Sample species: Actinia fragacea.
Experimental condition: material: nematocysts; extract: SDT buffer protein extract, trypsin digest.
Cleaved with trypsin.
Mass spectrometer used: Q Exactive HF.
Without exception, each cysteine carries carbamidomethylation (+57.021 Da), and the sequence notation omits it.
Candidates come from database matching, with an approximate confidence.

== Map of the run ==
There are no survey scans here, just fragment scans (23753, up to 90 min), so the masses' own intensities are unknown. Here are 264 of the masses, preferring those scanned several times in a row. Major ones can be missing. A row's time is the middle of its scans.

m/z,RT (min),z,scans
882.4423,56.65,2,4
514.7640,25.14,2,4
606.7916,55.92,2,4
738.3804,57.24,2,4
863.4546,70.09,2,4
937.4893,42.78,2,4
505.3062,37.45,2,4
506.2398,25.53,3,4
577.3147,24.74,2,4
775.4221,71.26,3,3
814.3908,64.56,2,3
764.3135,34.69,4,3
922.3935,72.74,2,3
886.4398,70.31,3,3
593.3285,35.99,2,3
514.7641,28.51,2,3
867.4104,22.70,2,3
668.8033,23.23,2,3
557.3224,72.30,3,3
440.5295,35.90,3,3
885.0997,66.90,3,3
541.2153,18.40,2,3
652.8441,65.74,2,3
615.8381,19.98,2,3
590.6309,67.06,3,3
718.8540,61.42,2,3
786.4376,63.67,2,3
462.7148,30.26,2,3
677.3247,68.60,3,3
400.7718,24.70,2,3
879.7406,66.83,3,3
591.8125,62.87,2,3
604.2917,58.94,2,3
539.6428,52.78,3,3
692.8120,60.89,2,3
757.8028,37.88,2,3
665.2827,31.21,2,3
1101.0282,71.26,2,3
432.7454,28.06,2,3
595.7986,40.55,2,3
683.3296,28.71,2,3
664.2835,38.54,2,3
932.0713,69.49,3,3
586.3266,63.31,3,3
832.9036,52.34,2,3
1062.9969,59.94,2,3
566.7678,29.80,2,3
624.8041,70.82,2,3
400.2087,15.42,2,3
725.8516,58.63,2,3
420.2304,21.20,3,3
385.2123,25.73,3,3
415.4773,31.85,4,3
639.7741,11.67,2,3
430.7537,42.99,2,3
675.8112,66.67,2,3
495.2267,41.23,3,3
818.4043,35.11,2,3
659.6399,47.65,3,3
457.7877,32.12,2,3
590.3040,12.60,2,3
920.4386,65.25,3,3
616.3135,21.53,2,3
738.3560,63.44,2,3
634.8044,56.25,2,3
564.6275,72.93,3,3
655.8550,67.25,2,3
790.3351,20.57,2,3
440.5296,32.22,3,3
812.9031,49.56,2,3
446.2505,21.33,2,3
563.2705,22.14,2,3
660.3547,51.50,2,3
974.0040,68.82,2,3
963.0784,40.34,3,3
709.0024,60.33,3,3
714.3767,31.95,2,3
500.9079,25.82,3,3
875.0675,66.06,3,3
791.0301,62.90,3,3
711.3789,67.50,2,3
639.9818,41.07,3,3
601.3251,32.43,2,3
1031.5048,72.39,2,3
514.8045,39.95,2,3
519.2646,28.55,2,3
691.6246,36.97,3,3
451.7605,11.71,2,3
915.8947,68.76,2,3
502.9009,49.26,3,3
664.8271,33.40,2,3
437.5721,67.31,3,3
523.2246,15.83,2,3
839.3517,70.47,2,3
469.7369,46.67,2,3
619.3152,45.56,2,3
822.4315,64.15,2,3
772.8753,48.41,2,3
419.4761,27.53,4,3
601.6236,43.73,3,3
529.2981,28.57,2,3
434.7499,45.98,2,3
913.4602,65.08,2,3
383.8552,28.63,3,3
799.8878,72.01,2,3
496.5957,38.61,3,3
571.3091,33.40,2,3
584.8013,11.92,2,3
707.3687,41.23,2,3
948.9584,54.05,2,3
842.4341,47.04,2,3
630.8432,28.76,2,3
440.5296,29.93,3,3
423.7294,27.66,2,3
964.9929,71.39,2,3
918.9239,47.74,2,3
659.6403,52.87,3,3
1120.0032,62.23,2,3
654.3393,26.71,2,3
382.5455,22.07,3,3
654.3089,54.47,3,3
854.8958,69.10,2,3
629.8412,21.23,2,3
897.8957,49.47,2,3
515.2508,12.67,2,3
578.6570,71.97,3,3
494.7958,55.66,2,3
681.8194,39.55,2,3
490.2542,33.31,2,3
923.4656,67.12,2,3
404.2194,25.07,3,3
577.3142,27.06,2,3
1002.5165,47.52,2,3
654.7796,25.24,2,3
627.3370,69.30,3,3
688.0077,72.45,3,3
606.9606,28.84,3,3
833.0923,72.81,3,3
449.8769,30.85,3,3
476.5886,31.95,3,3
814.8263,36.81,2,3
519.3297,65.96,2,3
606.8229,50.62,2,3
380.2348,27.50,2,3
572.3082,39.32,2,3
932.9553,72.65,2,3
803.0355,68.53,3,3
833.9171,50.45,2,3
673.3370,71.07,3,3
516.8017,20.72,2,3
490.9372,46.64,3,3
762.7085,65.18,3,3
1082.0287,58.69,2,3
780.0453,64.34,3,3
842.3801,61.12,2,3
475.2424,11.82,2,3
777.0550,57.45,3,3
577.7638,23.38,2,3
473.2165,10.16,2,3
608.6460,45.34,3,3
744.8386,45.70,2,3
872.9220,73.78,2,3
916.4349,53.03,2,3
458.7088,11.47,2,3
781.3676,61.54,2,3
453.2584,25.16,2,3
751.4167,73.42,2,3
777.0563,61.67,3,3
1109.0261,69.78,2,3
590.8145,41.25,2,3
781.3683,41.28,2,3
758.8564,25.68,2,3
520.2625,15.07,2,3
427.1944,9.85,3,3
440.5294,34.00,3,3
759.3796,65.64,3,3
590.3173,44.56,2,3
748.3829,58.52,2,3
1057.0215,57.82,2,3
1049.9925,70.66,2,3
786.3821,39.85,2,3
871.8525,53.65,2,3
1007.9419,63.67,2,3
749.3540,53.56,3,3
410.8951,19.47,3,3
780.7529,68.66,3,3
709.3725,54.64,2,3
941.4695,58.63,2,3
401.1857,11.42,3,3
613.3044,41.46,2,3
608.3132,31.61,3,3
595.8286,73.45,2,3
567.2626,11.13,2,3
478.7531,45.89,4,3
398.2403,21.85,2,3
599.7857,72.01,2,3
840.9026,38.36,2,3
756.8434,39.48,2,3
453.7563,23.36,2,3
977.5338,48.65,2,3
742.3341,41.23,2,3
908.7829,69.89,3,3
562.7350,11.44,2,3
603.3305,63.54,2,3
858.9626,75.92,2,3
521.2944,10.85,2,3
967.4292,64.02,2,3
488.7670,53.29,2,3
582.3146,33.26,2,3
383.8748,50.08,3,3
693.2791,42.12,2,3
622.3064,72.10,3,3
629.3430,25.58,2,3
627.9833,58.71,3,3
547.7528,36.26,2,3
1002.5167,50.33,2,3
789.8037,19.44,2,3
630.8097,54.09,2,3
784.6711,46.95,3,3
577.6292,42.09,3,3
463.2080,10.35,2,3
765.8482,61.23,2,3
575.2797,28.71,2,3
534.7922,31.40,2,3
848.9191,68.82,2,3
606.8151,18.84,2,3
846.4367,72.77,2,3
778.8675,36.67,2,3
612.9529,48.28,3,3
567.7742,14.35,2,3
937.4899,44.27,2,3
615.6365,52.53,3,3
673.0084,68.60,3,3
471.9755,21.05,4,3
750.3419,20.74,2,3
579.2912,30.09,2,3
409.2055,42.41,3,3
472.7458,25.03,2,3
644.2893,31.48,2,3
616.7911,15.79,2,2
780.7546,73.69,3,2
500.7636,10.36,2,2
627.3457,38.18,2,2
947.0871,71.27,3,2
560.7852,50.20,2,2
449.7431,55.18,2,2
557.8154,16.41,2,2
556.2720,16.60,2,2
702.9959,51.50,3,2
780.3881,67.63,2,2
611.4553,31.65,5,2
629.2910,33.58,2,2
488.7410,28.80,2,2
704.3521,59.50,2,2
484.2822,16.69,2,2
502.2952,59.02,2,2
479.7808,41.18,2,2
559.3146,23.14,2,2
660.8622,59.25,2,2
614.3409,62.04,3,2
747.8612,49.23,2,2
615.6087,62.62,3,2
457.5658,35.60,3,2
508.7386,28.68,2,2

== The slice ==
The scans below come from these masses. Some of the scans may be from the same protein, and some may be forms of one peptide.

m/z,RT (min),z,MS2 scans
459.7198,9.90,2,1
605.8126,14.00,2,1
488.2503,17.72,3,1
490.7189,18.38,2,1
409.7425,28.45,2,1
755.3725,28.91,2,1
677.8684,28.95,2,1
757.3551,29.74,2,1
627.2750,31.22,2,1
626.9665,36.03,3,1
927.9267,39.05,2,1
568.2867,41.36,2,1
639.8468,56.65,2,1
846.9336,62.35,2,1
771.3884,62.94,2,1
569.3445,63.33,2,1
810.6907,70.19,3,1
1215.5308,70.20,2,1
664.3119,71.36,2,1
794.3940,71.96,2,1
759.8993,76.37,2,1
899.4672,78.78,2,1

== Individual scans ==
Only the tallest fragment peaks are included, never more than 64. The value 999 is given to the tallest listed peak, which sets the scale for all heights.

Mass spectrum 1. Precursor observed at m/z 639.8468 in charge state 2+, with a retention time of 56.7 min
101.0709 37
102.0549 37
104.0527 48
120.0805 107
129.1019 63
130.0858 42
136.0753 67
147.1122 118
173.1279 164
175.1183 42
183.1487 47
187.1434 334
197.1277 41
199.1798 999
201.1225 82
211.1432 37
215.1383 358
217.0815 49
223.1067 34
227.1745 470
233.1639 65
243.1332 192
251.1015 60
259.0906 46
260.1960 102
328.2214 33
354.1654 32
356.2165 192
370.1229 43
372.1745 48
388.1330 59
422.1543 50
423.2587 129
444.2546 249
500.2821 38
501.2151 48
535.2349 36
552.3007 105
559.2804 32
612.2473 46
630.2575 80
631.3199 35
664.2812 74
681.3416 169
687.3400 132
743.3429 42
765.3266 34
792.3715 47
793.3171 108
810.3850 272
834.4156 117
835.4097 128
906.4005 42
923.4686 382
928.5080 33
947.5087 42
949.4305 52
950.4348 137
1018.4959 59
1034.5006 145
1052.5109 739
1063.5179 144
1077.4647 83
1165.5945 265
Likeliest peptide: ILELEEEYIK - secure, 99%
Ions assigned:
147.1122  y1
260.1960  y2
423.2587  y3
552.3007  y4
681.3416  y5
810.3850  y6
923.4686  y7
1052.5109  y8
1165.5945  y9
227.1745  b2
356.2165  b3
129.1019  y1-H2O
130.0858  y1-NH3
792.3715  y6-H2O
1034.5006  y8-H2O
199.1798  a2
328.2214  a3
243.1332  int. LE
259.0906  int. EE
354.1654  int. ELE-H2O
370.1229  int. EEE-H2O
372.1745  int. ELE
388.1330  int. EEE
422.1543  int. EEY
501.2151  int. ELEE
535.2349  int. EEYI
102.0549  Imm-E
136.0753  Imm-Y
Apparently also in the isolation window: TLLDFGADPTAR (2+, m/z 638.83): y1 175.1183, b2 215.1383, y4 444.2546, y5 559.2804, y7 687.3400, y9 949.4305

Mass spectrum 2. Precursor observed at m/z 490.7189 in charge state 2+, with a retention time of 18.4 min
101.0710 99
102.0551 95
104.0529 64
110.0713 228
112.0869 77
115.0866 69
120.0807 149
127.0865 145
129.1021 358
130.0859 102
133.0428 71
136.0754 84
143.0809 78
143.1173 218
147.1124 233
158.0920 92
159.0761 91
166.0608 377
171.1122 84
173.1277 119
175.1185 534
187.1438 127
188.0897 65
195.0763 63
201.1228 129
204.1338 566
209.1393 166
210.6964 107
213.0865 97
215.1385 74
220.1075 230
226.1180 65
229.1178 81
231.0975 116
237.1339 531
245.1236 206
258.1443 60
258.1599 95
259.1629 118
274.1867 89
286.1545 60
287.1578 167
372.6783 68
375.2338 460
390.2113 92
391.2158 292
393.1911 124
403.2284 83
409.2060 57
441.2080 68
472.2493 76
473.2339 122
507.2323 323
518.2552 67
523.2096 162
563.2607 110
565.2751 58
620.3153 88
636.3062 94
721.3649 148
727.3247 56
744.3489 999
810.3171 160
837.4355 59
Likeliest peptide: GLSCEVCR - favoured, 65%
Ions assigned:
175.1185  y1
563.2607  y4
810.3171  y6
171.1122  b2
258.1443  b3
158.0920  y1-NH3
143.1173  a2
102.0551  Imm-E
112.0869  Imm-R-NH3
133.0428  Imm-C(cam)

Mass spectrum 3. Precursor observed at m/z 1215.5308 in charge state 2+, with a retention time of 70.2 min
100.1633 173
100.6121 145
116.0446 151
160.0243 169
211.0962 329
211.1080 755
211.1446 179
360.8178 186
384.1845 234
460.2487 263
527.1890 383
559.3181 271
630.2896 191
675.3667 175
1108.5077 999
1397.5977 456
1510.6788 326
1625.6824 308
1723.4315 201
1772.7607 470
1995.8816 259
Likeliest peptide: ETGPCLFDLSSDPCEYVNQAK - probable, 90%
Ions assigned:
460.2487  y4
559.3181  y5
1108.5077  y9
1397.5977  y12
1510.6788  y13
1625.6824  y14
1772.7607  y15
527.1890  b5-H2O

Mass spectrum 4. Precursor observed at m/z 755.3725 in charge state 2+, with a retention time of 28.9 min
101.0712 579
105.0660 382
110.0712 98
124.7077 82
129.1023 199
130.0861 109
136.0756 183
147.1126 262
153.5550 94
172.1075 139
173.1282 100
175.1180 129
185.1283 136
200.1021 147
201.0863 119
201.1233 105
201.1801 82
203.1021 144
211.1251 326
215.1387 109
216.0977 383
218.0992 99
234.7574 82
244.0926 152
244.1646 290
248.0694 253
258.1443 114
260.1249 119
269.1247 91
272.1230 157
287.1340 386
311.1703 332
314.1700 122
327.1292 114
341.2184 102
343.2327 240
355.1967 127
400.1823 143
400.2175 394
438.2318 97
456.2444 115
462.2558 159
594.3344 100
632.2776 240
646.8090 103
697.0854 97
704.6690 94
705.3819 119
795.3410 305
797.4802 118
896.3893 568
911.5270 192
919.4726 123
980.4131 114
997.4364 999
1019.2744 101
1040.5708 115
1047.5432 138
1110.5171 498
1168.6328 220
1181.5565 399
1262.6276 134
Likeliest peptide: ISQALTTYCNNPK - secure, 99%
Ions assigned:
147.1126  y1
244.1646  y2
632.2776  y5
795.3410  y6
896.3893  y7
997.4364  y8
1110.5171  y9
1181.5565  y10
201.1233  b2
400.2175  b4
129.1023  y1-H2O
130.0861  y1-NH3
980.4131  y8-NH3
311.1703  b3-H2O
173.1282  a2
172.1075  int. QA-CO
185.1283  int. AL
200.1021  int. QA
203.1021  int. TT
215.1387  int. LT
216.0977  int. SQ
269.1247  int. SQA-H2O
287.1340  int. SQA
101.0712  Imm-Q
136.0756  Imm-Y

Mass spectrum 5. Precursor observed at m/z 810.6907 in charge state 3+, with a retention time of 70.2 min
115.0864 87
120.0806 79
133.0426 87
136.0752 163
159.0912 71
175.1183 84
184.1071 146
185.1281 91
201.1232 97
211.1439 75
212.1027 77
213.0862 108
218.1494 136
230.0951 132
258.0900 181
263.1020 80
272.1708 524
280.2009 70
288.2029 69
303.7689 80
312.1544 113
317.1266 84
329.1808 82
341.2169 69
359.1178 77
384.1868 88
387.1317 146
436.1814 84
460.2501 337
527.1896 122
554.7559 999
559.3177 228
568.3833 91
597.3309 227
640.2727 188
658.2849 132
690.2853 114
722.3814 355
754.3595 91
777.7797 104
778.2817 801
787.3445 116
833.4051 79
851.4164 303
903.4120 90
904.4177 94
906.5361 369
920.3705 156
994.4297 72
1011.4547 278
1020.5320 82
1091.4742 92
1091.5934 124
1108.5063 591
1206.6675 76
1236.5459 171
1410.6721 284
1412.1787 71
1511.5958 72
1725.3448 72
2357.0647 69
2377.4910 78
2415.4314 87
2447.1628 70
Same neutral mass as scan 3, at another charge and at about the same time. Recurring here: scan 3's y4, y5 and y9.
Likeliest peptide: ETGPCLFDLSSDPCEYVNQAK - probable, 90%
Ions assigned:
218.1494  y2
460.2501  y4
559.3177  y5
722.3814  y6
851.4164  y7
1011.4547  y8
1108.5063  y9
554.7559  y9^2+
658.2849  b6
920.3705  b8
201.1232  y2-NH3
329.1808  y3-NH3
833.4051  y7-H2O
994.4297  y8-NH3
1091.4742  y9-NH3
213.0862  b2-H2O
527.1896  b5-H2O
640.2727  b6-H2O
787.3445  b7-H2O
230.0951  int. PC-CO
258.0900  int. PC
263.1020  int. FD
387.1317  int. PCE
120.0806  Imm-F
133.0426  Imm-C(cam)
136.0752  Imm-Y

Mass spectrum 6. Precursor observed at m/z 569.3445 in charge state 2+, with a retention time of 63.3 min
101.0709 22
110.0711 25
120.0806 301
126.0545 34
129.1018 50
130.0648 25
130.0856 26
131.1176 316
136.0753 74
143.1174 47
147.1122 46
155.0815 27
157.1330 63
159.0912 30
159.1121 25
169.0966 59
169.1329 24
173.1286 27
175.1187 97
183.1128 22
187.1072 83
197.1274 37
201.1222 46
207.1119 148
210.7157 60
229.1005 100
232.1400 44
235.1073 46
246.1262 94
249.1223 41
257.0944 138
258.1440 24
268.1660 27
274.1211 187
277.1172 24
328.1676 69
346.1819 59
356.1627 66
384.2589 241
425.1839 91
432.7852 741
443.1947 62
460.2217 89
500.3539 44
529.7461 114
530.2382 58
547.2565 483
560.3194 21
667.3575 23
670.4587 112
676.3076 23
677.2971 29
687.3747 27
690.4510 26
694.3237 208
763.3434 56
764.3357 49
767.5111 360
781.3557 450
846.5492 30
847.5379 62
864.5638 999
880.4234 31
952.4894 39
Likeliest peptide: LCPPGLVLLR - secure, 99%
Ions assigned:
175.1187  y1
500.3539  y4
670.4587  y6
767.5111  y7
384.2589  y7^2+
864.5638  y8
432.7852  y8^2+
274.1211  b2
847.5379  y8-NH3
246.1262  a2
155.0815  int. PG
268.1660  int. PGL

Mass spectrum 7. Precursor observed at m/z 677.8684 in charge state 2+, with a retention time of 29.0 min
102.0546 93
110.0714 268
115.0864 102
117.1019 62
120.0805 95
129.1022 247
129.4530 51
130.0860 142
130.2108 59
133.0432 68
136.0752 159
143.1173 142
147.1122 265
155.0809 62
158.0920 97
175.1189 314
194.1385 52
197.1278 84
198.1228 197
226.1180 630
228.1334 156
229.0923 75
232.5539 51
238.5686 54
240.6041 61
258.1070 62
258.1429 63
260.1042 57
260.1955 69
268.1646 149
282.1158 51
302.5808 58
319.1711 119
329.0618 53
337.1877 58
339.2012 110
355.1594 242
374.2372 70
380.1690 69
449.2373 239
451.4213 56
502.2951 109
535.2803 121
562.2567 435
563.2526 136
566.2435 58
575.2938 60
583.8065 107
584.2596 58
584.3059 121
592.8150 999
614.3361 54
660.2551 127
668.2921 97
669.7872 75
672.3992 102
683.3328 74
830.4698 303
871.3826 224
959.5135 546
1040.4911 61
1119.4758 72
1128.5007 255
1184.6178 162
Likeliest peptide: AVPQEGTAVQNLK - secure, 99%
Ions assigned:
147.1122  y1
260.1955  y2
374.2372  y3
502.2951  y4
672.3992  y6
830.4698  y8
959.5135  y9
1184.6178  y11
592.8150  y11^2+
268.1646  b3
683.3328  b7
129.1022  y1-H2O
130.0860  y1-NH3
535.2803  y10-H2O^2+
583.8065  y11-H2O^2+
584.3059  y11-NH3^2+
143.1173  a2
355.1594  int. PQE
102.0546  Imm-E

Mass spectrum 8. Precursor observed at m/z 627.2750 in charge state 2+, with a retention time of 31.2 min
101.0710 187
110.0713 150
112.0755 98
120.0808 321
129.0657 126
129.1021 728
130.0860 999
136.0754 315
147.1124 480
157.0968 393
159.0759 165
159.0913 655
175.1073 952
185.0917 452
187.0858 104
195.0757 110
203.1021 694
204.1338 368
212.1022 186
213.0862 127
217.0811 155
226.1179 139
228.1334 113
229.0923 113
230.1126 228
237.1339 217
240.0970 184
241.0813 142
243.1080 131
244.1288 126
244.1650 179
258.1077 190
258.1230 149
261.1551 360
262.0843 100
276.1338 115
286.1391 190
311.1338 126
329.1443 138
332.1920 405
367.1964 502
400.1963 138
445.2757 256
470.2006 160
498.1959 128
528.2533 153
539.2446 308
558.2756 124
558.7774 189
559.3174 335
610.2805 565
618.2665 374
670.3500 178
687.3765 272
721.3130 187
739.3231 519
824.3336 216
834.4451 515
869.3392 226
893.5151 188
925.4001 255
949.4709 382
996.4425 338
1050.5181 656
Likeliest peptide: NNSISCWDTR as its M+1 isotope - outside chance, 20%; else TEVEVTDCDGK as its M+1 isotope - outside chance, 10%
Different peptides fit this precursor.
Ions assigned for the leading candidate:
824.3336  y6
229.0923  b2
618.2665  p-NH3^2+
159.0913  Imm-W

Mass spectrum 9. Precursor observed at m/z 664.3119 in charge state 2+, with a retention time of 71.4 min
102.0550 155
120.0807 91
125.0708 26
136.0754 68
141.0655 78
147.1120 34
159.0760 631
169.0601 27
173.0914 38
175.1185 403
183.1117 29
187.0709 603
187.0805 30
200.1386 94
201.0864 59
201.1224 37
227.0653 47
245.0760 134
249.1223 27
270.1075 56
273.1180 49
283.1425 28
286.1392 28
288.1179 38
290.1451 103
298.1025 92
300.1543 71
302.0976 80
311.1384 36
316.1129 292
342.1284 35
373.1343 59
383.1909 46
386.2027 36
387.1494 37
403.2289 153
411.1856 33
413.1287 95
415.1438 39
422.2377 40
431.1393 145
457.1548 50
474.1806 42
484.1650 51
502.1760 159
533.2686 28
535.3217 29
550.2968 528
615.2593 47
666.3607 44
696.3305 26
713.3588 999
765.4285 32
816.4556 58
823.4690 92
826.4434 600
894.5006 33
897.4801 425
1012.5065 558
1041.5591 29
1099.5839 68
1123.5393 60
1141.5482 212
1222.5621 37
Likeliest peptide: DAEDALYFLDR - secure, 99%
Ions assigned:
175.1185  y1
290.1451  y2
403.2289  y3
550.2968  y4
713.3588  y5
826.4434  y6
897.4801  y7
1012.5065  y8
1141.5482  y9
187.0709  b2
316.1129  b3
431.1393  b4
502.1760  b5
615.2593  b6
273.1180  y2-NH3
386.2027  y3-NH3
533.2686  y4-NH3
696.3305  y5-NH3
1123.5393  y9-H2O
169.0601  b2-H2O
298.1025  b3-H2O
413.1287  b4-H2O
484.1650  b5-H2O
159.0760  a2
288.1179  a3
474.1806  a5
173.0914  int. AE-CO
201.0864  int. AE
227.0653  int. ED-H2O
245.0760  int. ED
283.1425  int. YF-CO
300.1543  int. DAL
311.1384  int. YF
387.1494  int. AEDA
102.0550  Imm-E
120.0807  Imm-F
136.0754  Imm-Y

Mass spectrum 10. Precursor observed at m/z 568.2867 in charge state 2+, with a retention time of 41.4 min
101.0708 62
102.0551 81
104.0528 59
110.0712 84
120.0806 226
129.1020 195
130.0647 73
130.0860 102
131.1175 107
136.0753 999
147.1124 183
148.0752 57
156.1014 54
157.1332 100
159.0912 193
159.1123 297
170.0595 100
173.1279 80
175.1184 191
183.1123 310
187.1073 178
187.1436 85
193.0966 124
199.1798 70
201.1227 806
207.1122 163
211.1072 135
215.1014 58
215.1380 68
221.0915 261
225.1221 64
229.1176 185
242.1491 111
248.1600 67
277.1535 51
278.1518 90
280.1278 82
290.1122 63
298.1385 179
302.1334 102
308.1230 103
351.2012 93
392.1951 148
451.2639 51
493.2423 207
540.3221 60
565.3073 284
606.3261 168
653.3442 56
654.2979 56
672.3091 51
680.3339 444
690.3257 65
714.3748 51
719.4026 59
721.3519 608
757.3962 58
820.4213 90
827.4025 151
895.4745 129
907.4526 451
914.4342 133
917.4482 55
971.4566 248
Likeliest peptide: EVSVDLTNMK - secure, 99%
Ions assigned:
147.1124  y1
278.1518  y2
392.1951  y3
493.2423  y4
606.3261  y5
721.3519  y6
820.4213  y7
907.4526  y8
229.1176  b2
129.1020  y1-H2O
130.0860  y1-NH3
211.1072  b2-H2O
298.1385  b3-H2O
102.0551  a1
201.1227  a2
302.1334  int. SVD
104.0528  Imm-M

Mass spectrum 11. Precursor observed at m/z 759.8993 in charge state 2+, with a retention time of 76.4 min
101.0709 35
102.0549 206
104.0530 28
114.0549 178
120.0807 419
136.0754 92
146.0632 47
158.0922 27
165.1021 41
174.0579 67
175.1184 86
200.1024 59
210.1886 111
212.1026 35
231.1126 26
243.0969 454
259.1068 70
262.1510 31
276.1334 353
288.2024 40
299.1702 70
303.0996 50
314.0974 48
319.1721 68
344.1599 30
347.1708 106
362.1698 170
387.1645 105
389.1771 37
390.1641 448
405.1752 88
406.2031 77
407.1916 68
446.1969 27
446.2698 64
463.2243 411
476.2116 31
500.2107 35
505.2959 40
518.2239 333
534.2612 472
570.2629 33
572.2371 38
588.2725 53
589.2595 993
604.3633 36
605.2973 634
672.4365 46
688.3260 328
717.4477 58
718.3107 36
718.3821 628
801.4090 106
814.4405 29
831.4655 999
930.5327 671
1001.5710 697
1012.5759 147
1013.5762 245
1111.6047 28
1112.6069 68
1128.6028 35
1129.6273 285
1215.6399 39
Likeliest peptide: (ac)-AEFQAVILAAGSGSR - secure, 99%
Ions assigned:
175.1184  y1
262.1510  y2
319.1721  y3
406.2031  y4
463.2243  y5
534.2612  y6
605.2973  y7
718.3821  y8
831.4655  y9
930.5327  y10
1001.5710  y11
1129.6273  y12
114.0549  b1
243.0969  b2
390.1641  b3
518.2239  b4
589.2595  b5
688.3260  b6
801.4090  b7
158.0922  y1-NH3
389.1771  y4-NH3
446.1969  y5-NH3
588.2725  y7-NH3
814.4405  y9-NH3
1112.6069  y12-NH3
500.2107  b4-H2O
572.2371  b5-NH3
362.1698  a3
200.1024  int. QA
276.1334  int. FQ
299.1702  int. QAV
347.1708  int. FQA
387.1645  int. EFQ-H2O
405.1752  int. EFQ
476.2116  int. EFQA
101.0709  Imm-Q
102.0549  Imm-E
120.0807  Imm-F

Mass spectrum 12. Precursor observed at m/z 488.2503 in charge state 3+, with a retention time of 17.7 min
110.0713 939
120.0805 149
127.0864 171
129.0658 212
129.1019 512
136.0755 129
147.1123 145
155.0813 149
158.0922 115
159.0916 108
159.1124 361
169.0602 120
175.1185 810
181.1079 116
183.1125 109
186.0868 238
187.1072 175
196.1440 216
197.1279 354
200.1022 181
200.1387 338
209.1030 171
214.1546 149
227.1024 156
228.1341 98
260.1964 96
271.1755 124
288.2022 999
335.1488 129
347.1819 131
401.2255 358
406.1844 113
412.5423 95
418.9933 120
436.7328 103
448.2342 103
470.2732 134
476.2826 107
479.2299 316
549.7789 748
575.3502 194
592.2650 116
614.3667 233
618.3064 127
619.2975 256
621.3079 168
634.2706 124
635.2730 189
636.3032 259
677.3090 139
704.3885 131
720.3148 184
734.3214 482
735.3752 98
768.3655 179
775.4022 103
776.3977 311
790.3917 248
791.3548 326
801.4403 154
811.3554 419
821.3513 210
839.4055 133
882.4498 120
Likeliest peptide: NLHPETRPDDLR - favoured, 80%
Ions assigned:
175.1185  y1
288.2022  y2
436.7328  y7^2+
549.7789  y9^2+
618.3064  y10^2+
412.5423  y10^3+
228.1341  b2
158.0922  y1-NH3
271.1755  y2-NH3
347.1819  b3-H2O
636.3032  b11-NH3^2+
200.1387  a2
110.0713  Imm-H

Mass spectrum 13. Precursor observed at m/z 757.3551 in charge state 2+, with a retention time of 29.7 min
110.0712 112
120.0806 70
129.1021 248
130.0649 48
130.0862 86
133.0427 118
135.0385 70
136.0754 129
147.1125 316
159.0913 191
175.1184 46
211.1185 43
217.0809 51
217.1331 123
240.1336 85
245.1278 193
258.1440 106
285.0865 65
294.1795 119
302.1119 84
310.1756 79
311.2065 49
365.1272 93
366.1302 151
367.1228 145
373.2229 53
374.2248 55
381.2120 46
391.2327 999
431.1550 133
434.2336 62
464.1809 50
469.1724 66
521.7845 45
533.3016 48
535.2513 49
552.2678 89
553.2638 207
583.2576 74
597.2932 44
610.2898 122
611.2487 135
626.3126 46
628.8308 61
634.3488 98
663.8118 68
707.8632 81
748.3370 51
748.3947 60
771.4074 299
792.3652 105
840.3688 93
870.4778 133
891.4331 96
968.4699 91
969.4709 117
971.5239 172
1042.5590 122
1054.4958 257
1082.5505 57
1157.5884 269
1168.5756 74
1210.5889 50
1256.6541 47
Likeliest peptide: TDSGVYVCTATSPR - probable, 90%
Ions assigned:
175.1184  y1
792.3652  y7
891.4331  y8
1054.4958  y9
1210.5889  y11
217.0809  b2
748.3370  p-H2O^2+
133.0427  Imm-C(cam)
136.0754  Imm-Y

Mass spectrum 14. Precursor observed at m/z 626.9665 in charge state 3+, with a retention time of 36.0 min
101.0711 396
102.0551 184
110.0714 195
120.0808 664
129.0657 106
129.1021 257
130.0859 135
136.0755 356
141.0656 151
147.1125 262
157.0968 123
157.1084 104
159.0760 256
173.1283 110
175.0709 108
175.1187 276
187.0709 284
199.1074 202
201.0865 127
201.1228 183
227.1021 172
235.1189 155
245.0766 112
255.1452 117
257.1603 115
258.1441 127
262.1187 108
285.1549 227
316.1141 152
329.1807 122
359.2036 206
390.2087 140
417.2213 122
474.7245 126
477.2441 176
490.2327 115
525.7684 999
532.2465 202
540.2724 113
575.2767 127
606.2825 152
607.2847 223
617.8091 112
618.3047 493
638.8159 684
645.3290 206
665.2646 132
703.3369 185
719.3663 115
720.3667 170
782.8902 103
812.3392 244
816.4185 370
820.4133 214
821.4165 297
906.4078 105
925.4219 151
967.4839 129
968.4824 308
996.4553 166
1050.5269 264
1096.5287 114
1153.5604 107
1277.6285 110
Likeliest peptide: ADESSLPEPHLQTDSPR - secure, 99%
Ions assigned:
175.1187  y1
359.2036  y3
575.2767  y5
703.3369  y6
816.4185  y7
477.2441  y8^2+
1050.5269  y9
525.7684  y9^2+
638.8159  y11^2+
187.0709  b2
316.1141  b3
157.1084  y1-H2O
255.1452  y2-NH3
159.0760  a2
101.0711  Imm-Q
102.0551  Imm-E
110.0714  Imm-H

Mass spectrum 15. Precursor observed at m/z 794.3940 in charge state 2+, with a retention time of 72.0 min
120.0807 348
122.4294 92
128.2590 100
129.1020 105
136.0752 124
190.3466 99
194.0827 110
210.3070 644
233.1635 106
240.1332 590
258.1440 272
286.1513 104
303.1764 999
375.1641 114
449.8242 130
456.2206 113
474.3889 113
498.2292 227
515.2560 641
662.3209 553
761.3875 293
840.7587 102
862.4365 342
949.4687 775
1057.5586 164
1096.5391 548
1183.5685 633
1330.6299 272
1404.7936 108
Likeliest peptide: GTVFSFSTVFPDQR - secure, 99%
Ions assigned:
303.1764  y2
515.2560  y4
662.3209  y5
761.3875  y6
862.4365  y7
949.4687  y8
1096.5391  y9
1183.5685  y10
1330.6299  y11
258.1440  b3
286.1513  y2-NH3
498.2292  y4-NH3
240.1332  b3-H2O
120.0807  Imm-F

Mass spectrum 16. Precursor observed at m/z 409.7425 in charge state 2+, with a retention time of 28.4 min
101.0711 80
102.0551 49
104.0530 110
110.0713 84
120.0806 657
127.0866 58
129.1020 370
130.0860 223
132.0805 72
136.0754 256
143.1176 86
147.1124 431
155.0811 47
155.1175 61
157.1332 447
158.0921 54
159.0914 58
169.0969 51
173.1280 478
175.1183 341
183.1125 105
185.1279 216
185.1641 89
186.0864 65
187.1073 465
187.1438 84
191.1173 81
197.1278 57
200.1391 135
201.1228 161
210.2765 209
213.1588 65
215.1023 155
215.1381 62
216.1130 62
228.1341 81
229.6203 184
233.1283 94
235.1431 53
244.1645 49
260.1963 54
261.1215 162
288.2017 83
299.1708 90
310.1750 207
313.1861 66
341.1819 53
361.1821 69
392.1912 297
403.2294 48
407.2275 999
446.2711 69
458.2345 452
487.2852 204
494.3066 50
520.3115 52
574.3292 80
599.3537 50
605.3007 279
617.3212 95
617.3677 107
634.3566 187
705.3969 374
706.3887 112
Likeliest peptide: LANIPYK - secure, 99%
Ions assigned:
147.1124  y1
310.1750  y2
407.2275  y3
520.3115  y4
634.3566  y5
705.3969  y6
185.1279  b2
299.1708  b3
129.1020  y1-H2O
130.0860  y1-NH3
617.3212  y5-NH3
157.1332  a2
136.0754  Imm-Y

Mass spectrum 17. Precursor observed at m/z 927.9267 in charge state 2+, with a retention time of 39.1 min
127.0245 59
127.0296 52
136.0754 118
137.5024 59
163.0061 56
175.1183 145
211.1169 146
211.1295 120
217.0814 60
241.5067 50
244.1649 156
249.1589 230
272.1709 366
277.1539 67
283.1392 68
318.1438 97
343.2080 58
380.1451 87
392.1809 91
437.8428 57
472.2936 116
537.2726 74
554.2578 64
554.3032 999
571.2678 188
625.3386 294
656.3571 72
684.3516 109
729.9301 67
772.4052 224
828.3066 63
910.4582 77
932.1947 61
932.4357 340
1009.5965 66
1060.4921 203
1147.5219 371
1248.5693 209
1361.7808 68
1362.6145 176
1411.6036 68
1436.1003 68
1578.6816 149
Likeliest peptide: LYDTNTSQCFAPANPR - secure, 98%
Ions assigned:
175.1183  y1
272.1709  y2
554.3032  y5
625.3386  y6
772.4052  y7
932.4357  y8
1060.4921  y9
1147.5219  y10
1248.5693  y11
1362.6145  y12
1578.6816  y14
277.1539  b2
392.1809  b3
537.2726  y5-NH3
249.1589  a2
217.0814  int. DT
283.1392  int. PAN
380.1451  int. YDT
136.0754  Imm-Y

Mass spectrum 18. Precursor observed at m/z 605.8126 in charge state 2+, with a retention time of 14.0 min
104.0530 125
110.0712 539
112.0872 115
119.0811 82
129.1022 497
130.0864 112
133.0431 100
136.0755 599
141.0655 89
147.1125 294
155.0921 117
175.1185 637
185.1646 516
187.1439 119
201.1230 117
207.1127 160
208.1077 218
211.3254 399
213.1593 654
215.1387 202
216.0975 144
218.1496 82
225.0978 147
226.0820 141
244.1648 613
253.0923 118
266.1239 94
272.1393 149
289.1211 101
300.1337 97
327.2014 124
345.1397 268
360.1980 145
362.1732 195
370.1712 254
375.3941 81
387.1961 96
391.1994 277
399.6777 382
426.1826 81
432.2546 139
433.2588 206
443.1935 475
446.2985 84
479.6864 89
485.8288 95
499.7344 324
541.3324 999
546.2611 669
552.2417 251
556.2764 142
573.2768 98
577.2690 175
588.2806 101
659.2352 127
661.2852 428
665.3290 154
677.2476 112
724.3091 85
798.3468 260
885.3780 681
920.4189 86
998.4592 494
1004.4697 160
Likeliest peptide: VLISHDGEQGR - secure, 99%
Ions assigned:
175.1185  y1
360.1980  y3
546.2611  y5
661.2852  y6
798.3468  y7
399.6777  y7^2+
885.3780  y8
443.1935  y8^2+
998.4592  y9
499.7344  y9^2+
556.2764  y10^2+
213.1593  b2
185.1646  a2
201.1230  int. IS
225.0978  int. SH
253.0923  int. HD
110.0712  Imm-H
112.0872  Imm-R-NH3

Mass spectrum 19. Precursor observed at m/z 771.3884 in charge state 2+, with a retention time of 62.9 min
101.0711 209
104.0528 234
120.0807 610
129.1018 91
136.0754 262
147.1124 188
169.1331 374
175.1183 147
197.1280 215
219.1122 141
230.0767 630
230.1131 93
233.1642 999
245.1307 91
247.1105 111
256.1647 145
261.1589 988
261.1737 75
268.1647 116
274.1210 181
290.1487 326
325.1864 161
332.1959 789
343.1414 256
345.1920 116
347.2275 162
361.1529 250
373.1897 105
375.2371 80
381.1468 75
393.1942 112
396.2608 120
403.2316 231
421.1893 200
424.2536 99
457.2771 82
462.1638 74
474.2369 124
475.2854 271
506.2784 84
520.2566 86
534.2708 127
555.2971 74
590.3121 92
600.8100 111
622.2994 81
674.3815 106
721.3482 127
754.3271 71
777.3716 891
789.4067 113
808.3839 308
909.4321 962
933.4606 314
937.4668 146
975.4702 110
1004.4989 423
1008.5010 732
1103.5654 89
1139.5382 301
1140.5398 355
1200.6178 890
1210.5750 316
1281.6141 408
Likeliest peptide: IFAAMVTSMDQSIK - secure, 99%
Ions assigned:
147.1124  y1
347.2275  y3
475.2854  y4
590.3121  y5
721.3482  y6
808.3839  y7
909.4321  y8
1008.5010  y9
1139.5382  y10
1210.5750  y11
1281.6141  y12
261.1589  b2
332.1959  b3
403.2316  b4
534.2708  b5
129.1018  y1-H2O
457.2771  y4-H2O
233.1642  a2
375.2371  a4
506.2784  a5
219.1122  int. FA
274.1210  int. AAM
290.1487  int. FAA
373.1897  int. AAMV
421.1893  int. FAAM
462.1638  int. SMDQ
101.0711  Imm-Q
104.0528  Imm-M
120.0807  Imm-F
1140.5398  y10 isotope

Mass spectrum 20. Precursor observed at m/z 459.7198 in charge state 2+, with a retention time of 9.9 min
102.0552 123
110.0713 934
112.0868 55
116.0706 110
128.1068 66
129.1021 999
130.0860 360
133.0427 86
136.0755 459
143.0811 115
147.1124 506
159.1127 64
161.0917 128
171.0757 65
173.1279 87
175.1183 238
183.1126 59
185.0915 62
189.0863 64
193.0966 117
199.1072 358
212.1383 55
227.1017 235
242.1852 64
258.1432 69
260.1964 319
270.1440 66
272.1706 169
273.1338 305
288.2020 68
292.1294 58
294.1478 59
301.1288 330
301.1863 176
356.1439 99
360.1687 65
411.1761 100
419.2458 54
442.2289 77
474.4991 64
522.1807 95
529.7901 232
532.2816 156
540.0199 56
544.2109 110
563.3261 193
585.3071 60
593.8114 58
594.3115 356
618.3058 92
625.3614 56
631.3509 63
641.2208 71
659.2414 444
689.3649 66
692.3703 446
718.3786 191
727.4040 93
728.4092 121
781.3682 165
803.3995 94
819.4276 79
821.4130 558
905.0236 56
Likeliest peptide: HYQDDLK - probable, 95%
Ions assigned:
147.1124  y1
260.1964  y2
618.3058  y5
781.3682  y6
301.1288  b2
544.2109  b4
659.2414  b5
129.1021  y1-H2O
130.0860  y1-NH3
242.1852  y2-H2O
411.1761  b3-H2O
273.1338  a2
522.1807  int. YQDD
110.0713  Imm-H
136.0755  Imm-Y

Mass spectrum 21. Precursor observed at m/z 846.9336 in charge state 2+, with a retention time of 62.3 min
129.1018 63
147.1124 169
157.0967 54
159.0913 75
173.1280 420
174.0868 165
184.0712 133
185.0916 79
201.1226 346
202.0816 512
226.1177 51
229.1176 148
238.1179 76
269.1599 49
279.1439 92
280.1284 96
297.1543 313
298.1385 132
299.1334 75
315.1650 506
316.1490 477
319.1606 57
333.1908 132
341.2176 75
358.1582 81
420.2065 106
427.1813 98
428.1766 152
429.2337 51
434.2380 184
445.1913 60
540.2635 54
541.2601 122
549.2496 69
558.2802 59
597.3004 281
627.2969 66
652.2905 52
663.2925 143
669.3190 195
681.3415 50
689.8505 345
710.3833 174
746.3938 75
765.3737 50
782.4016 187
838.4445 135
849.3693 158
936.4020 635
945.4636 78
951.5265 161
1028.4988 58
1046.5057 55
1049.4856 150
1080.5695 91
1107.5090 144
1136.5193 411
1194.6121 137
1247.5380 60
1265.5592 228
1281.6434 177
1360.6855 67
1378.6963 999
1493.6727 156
Likeliest peptide: NSLPSNELQIYTWK - secure, 99%
Ions assigned:
147.1124  y1
333.1908  y2
434.2380  y3
597.3004  y4
710.3833  y5
838.4445  y6
951.5265  y7
1080.5695  y8
1194.6121  y9
1281.6434  y10
1378.6963  y11
689.8505  y11^2+
746.3938  y12^2+
202.0816  b2
315.1650  b3
129.1018  y1-H2O
681.3415  y11-NH3^2+
184.0712  b2-H2O
297.1543  b3-H2O
298.1385  b3-NH3
174.0868  a2
157.0967  int. PS-CO
173.1280  int. SL-CO
185.0916  int. PS
201.1226  int. SL
299.1334  int. PSN
428.1766  int. PSNE
541.2601  int. PSNEL
669.3190  int. PSNELQ
159.0913  Imm-W

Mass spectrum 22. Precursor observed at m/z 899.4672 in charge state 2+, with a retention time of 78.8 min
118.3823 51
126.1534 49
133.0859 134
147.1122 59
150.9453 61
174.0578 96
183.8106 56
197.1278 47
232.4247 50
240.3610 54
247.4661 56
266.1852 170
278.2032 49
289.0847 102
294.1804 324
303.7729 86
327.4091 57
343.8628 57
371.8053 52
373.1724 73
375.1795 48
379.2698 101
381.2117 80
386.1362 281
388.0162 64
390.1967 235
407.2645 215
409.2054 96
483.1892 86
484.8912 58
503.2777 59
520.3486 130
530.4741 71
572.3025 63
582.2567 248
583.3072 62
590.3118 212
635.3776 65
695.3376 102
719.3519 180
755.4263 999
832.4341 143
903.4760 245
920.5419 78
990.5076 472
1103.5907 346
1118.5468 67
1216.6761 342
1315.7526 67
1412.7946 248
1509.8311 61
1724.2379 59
Likeliest peptide: (ac)-MDPPVLLSALESINEK - secure, 99%
Ions assigned:
147.1122  y1
390.1967  y3
503.2777  y4
590.3118  y5
719.3519  y6
832.4341  y7
903.4760  y8
990.5076  y9
1103.5907  y10
1216.6761  y11
1315.7526  y12
1412.7946  y13
1509.8311  y14
755.4263  y14^2+
174.0578  b1
289.0847  b2
386.1362  b3
483.1892  b4
582.2567  b5
695.3376  b6
373.1724  y3-NH3
572.3025  y5-H2O
197.1278  int. PV
294.1804  int. PPV
407.2645  int. PPVL
409.2054  int. DPPV
520.3486  int. PPVLL

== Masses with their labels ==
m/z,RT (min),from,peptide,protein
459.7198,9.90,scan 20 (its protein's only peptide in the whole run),HYQDDLK,Hypoxanthine phosphoribosyltransferase (A0A6P8IJT1) (rests on one peptide)
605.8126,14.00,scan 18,VLISHDGEQGR,Uncharacterized protein LOC116290008 (A0A6P8H8T6)
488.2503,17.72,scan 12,NLHPETRPDDLR (uncertain),"Serine/arginine-rich splicing factor 10 (A0A6P8IZL3), if the peptide is right"
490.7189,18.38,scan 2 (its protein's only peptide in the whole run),GLSCEVCR (uncertain),"Diacylglycerol kinase (A0A6P8HPX7), if the peptide is right (rests on one peptide)"
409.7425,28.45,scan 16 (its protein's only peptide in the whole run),LANIPYK,Failed axon connections homolog (A0A6P8J421) (rests on one peptide)
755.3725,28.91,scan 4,ISQALTTYCNNPK,Translation initiation factor eIF2B subunit gamma (A0A6P8IHP6)
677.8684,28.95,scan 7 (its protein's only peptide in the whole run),AVPQEGTAVQNLK,Uncharacterized protein LOC116308063 (A0A6P8J921) (rests on one peptide)
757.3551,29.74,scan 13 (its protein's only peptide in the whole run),TDSGVYVCTATSPR,Uncharacterized protein LOC116289432 isoform X1 (A0A6P8H740) (rests on one peptide)
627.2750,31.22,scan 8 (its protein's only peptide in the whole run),NNSISCWDTR as its M+1 isotope (only a guess),"Cleavage stimulation factor 50 kDa subunit (A0A6P8J4F6), if the peptide is right (rests on one peptide)"
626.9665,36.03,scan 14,ADESSLPEPHLQTDSPR,Uncharacterized protein LOC116290008 (A0A6P8H8T6)
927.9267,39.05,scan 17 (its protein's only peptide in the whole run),LYDTNTSQCFAPANPR,Cleavage stimulation factor 50 kDa subunit (A0A6P8J4F6) (rests on one peptide)
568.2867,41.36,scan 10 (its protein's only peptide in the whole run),EVSVDLTNMK,NADH dehydrogenase [ubiquinone] 1 alpha subcomplex subunit 2 (A0A6P8J2N4) (rests on one peptide)
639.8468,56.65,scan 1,ILELEEEYIK,T-complex protein 1 subunit gamma (A0A6P8IY04)
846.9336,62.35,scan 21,NSLPSNELQIYTWK,18 kDa Sin3-associated polypeptide (A0A6P8J3V7)
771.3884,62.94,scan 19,IFAAMVTSMDQSIK,Arylsulfatase I-like (A0A6P8H1M5)
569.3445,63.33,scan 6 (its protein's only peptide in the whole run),LCPPGLVLLR,Cytochrome P450 3A2-like (A0A6P8HMB7) (rests on one peptide)
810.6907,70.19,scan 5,ETGPCLFDLSSDPCEYVNQAK,Arylsulfatase I-like (A0A6P8H1M5)
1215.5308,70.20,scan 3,ETGPCLFDLSSDPCEYVNQAK,Arylsulfatase I-like (A0A6P8H1M5)
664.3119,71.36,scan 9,DAEDALYFLDR,Serine/arginine-rich splicing factor 10 (A0A6P8IZL3)
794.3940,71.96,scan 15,GTVFSFSTVFPDQR,18 kDa Sin3-associated polypeptide (A0A6P8J3V7)
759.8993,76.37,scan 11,(ac)-AEFQAVILAAGSGSR,Translation initiation factor eIF2B subunit gamma (A0A6P8IHP6)
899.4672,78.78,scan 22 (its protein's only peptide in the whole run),(ac)-MDPPVLLSALESINEK,Uncharacterized protein LOC116297536 (A0A6P8I1H7) (rests on one peptide)

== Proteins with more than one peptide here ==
- Scans 3, 5 and 19: 2 peptides of Arylsulfatase I-like (LOC116287081, A0A6P8H1M5, Actinia tenebrosa). These scans cover residues 254-267 and 453-473 of its 518 residues.
- Scans 4 and 11: 2 peptides of Translation initiation factor eIF2B subunit gamma (LOC116301303, A0A6P8IHP6, Actinia tenebrosa). These scans cover residues 2-16 and 64-76 of its 467 residues.
- Scans 14 and 18: 2 peptides of Uncharacterized protein LOC116290008 (LOC116290008, A0A6P8H8T6, Actinia tenebrosa). These scans cover residues 848-858 and 1664-1680 of its 1753 residues.
- Scans 15 and 21: 2 peptides of 18 kDa Sin3-associated polypeptide (LOC116308067, A0A6P8J3V7, Actinia tenebrosa). These scans cover residues 69-82 and 104-117 of its 169 residues.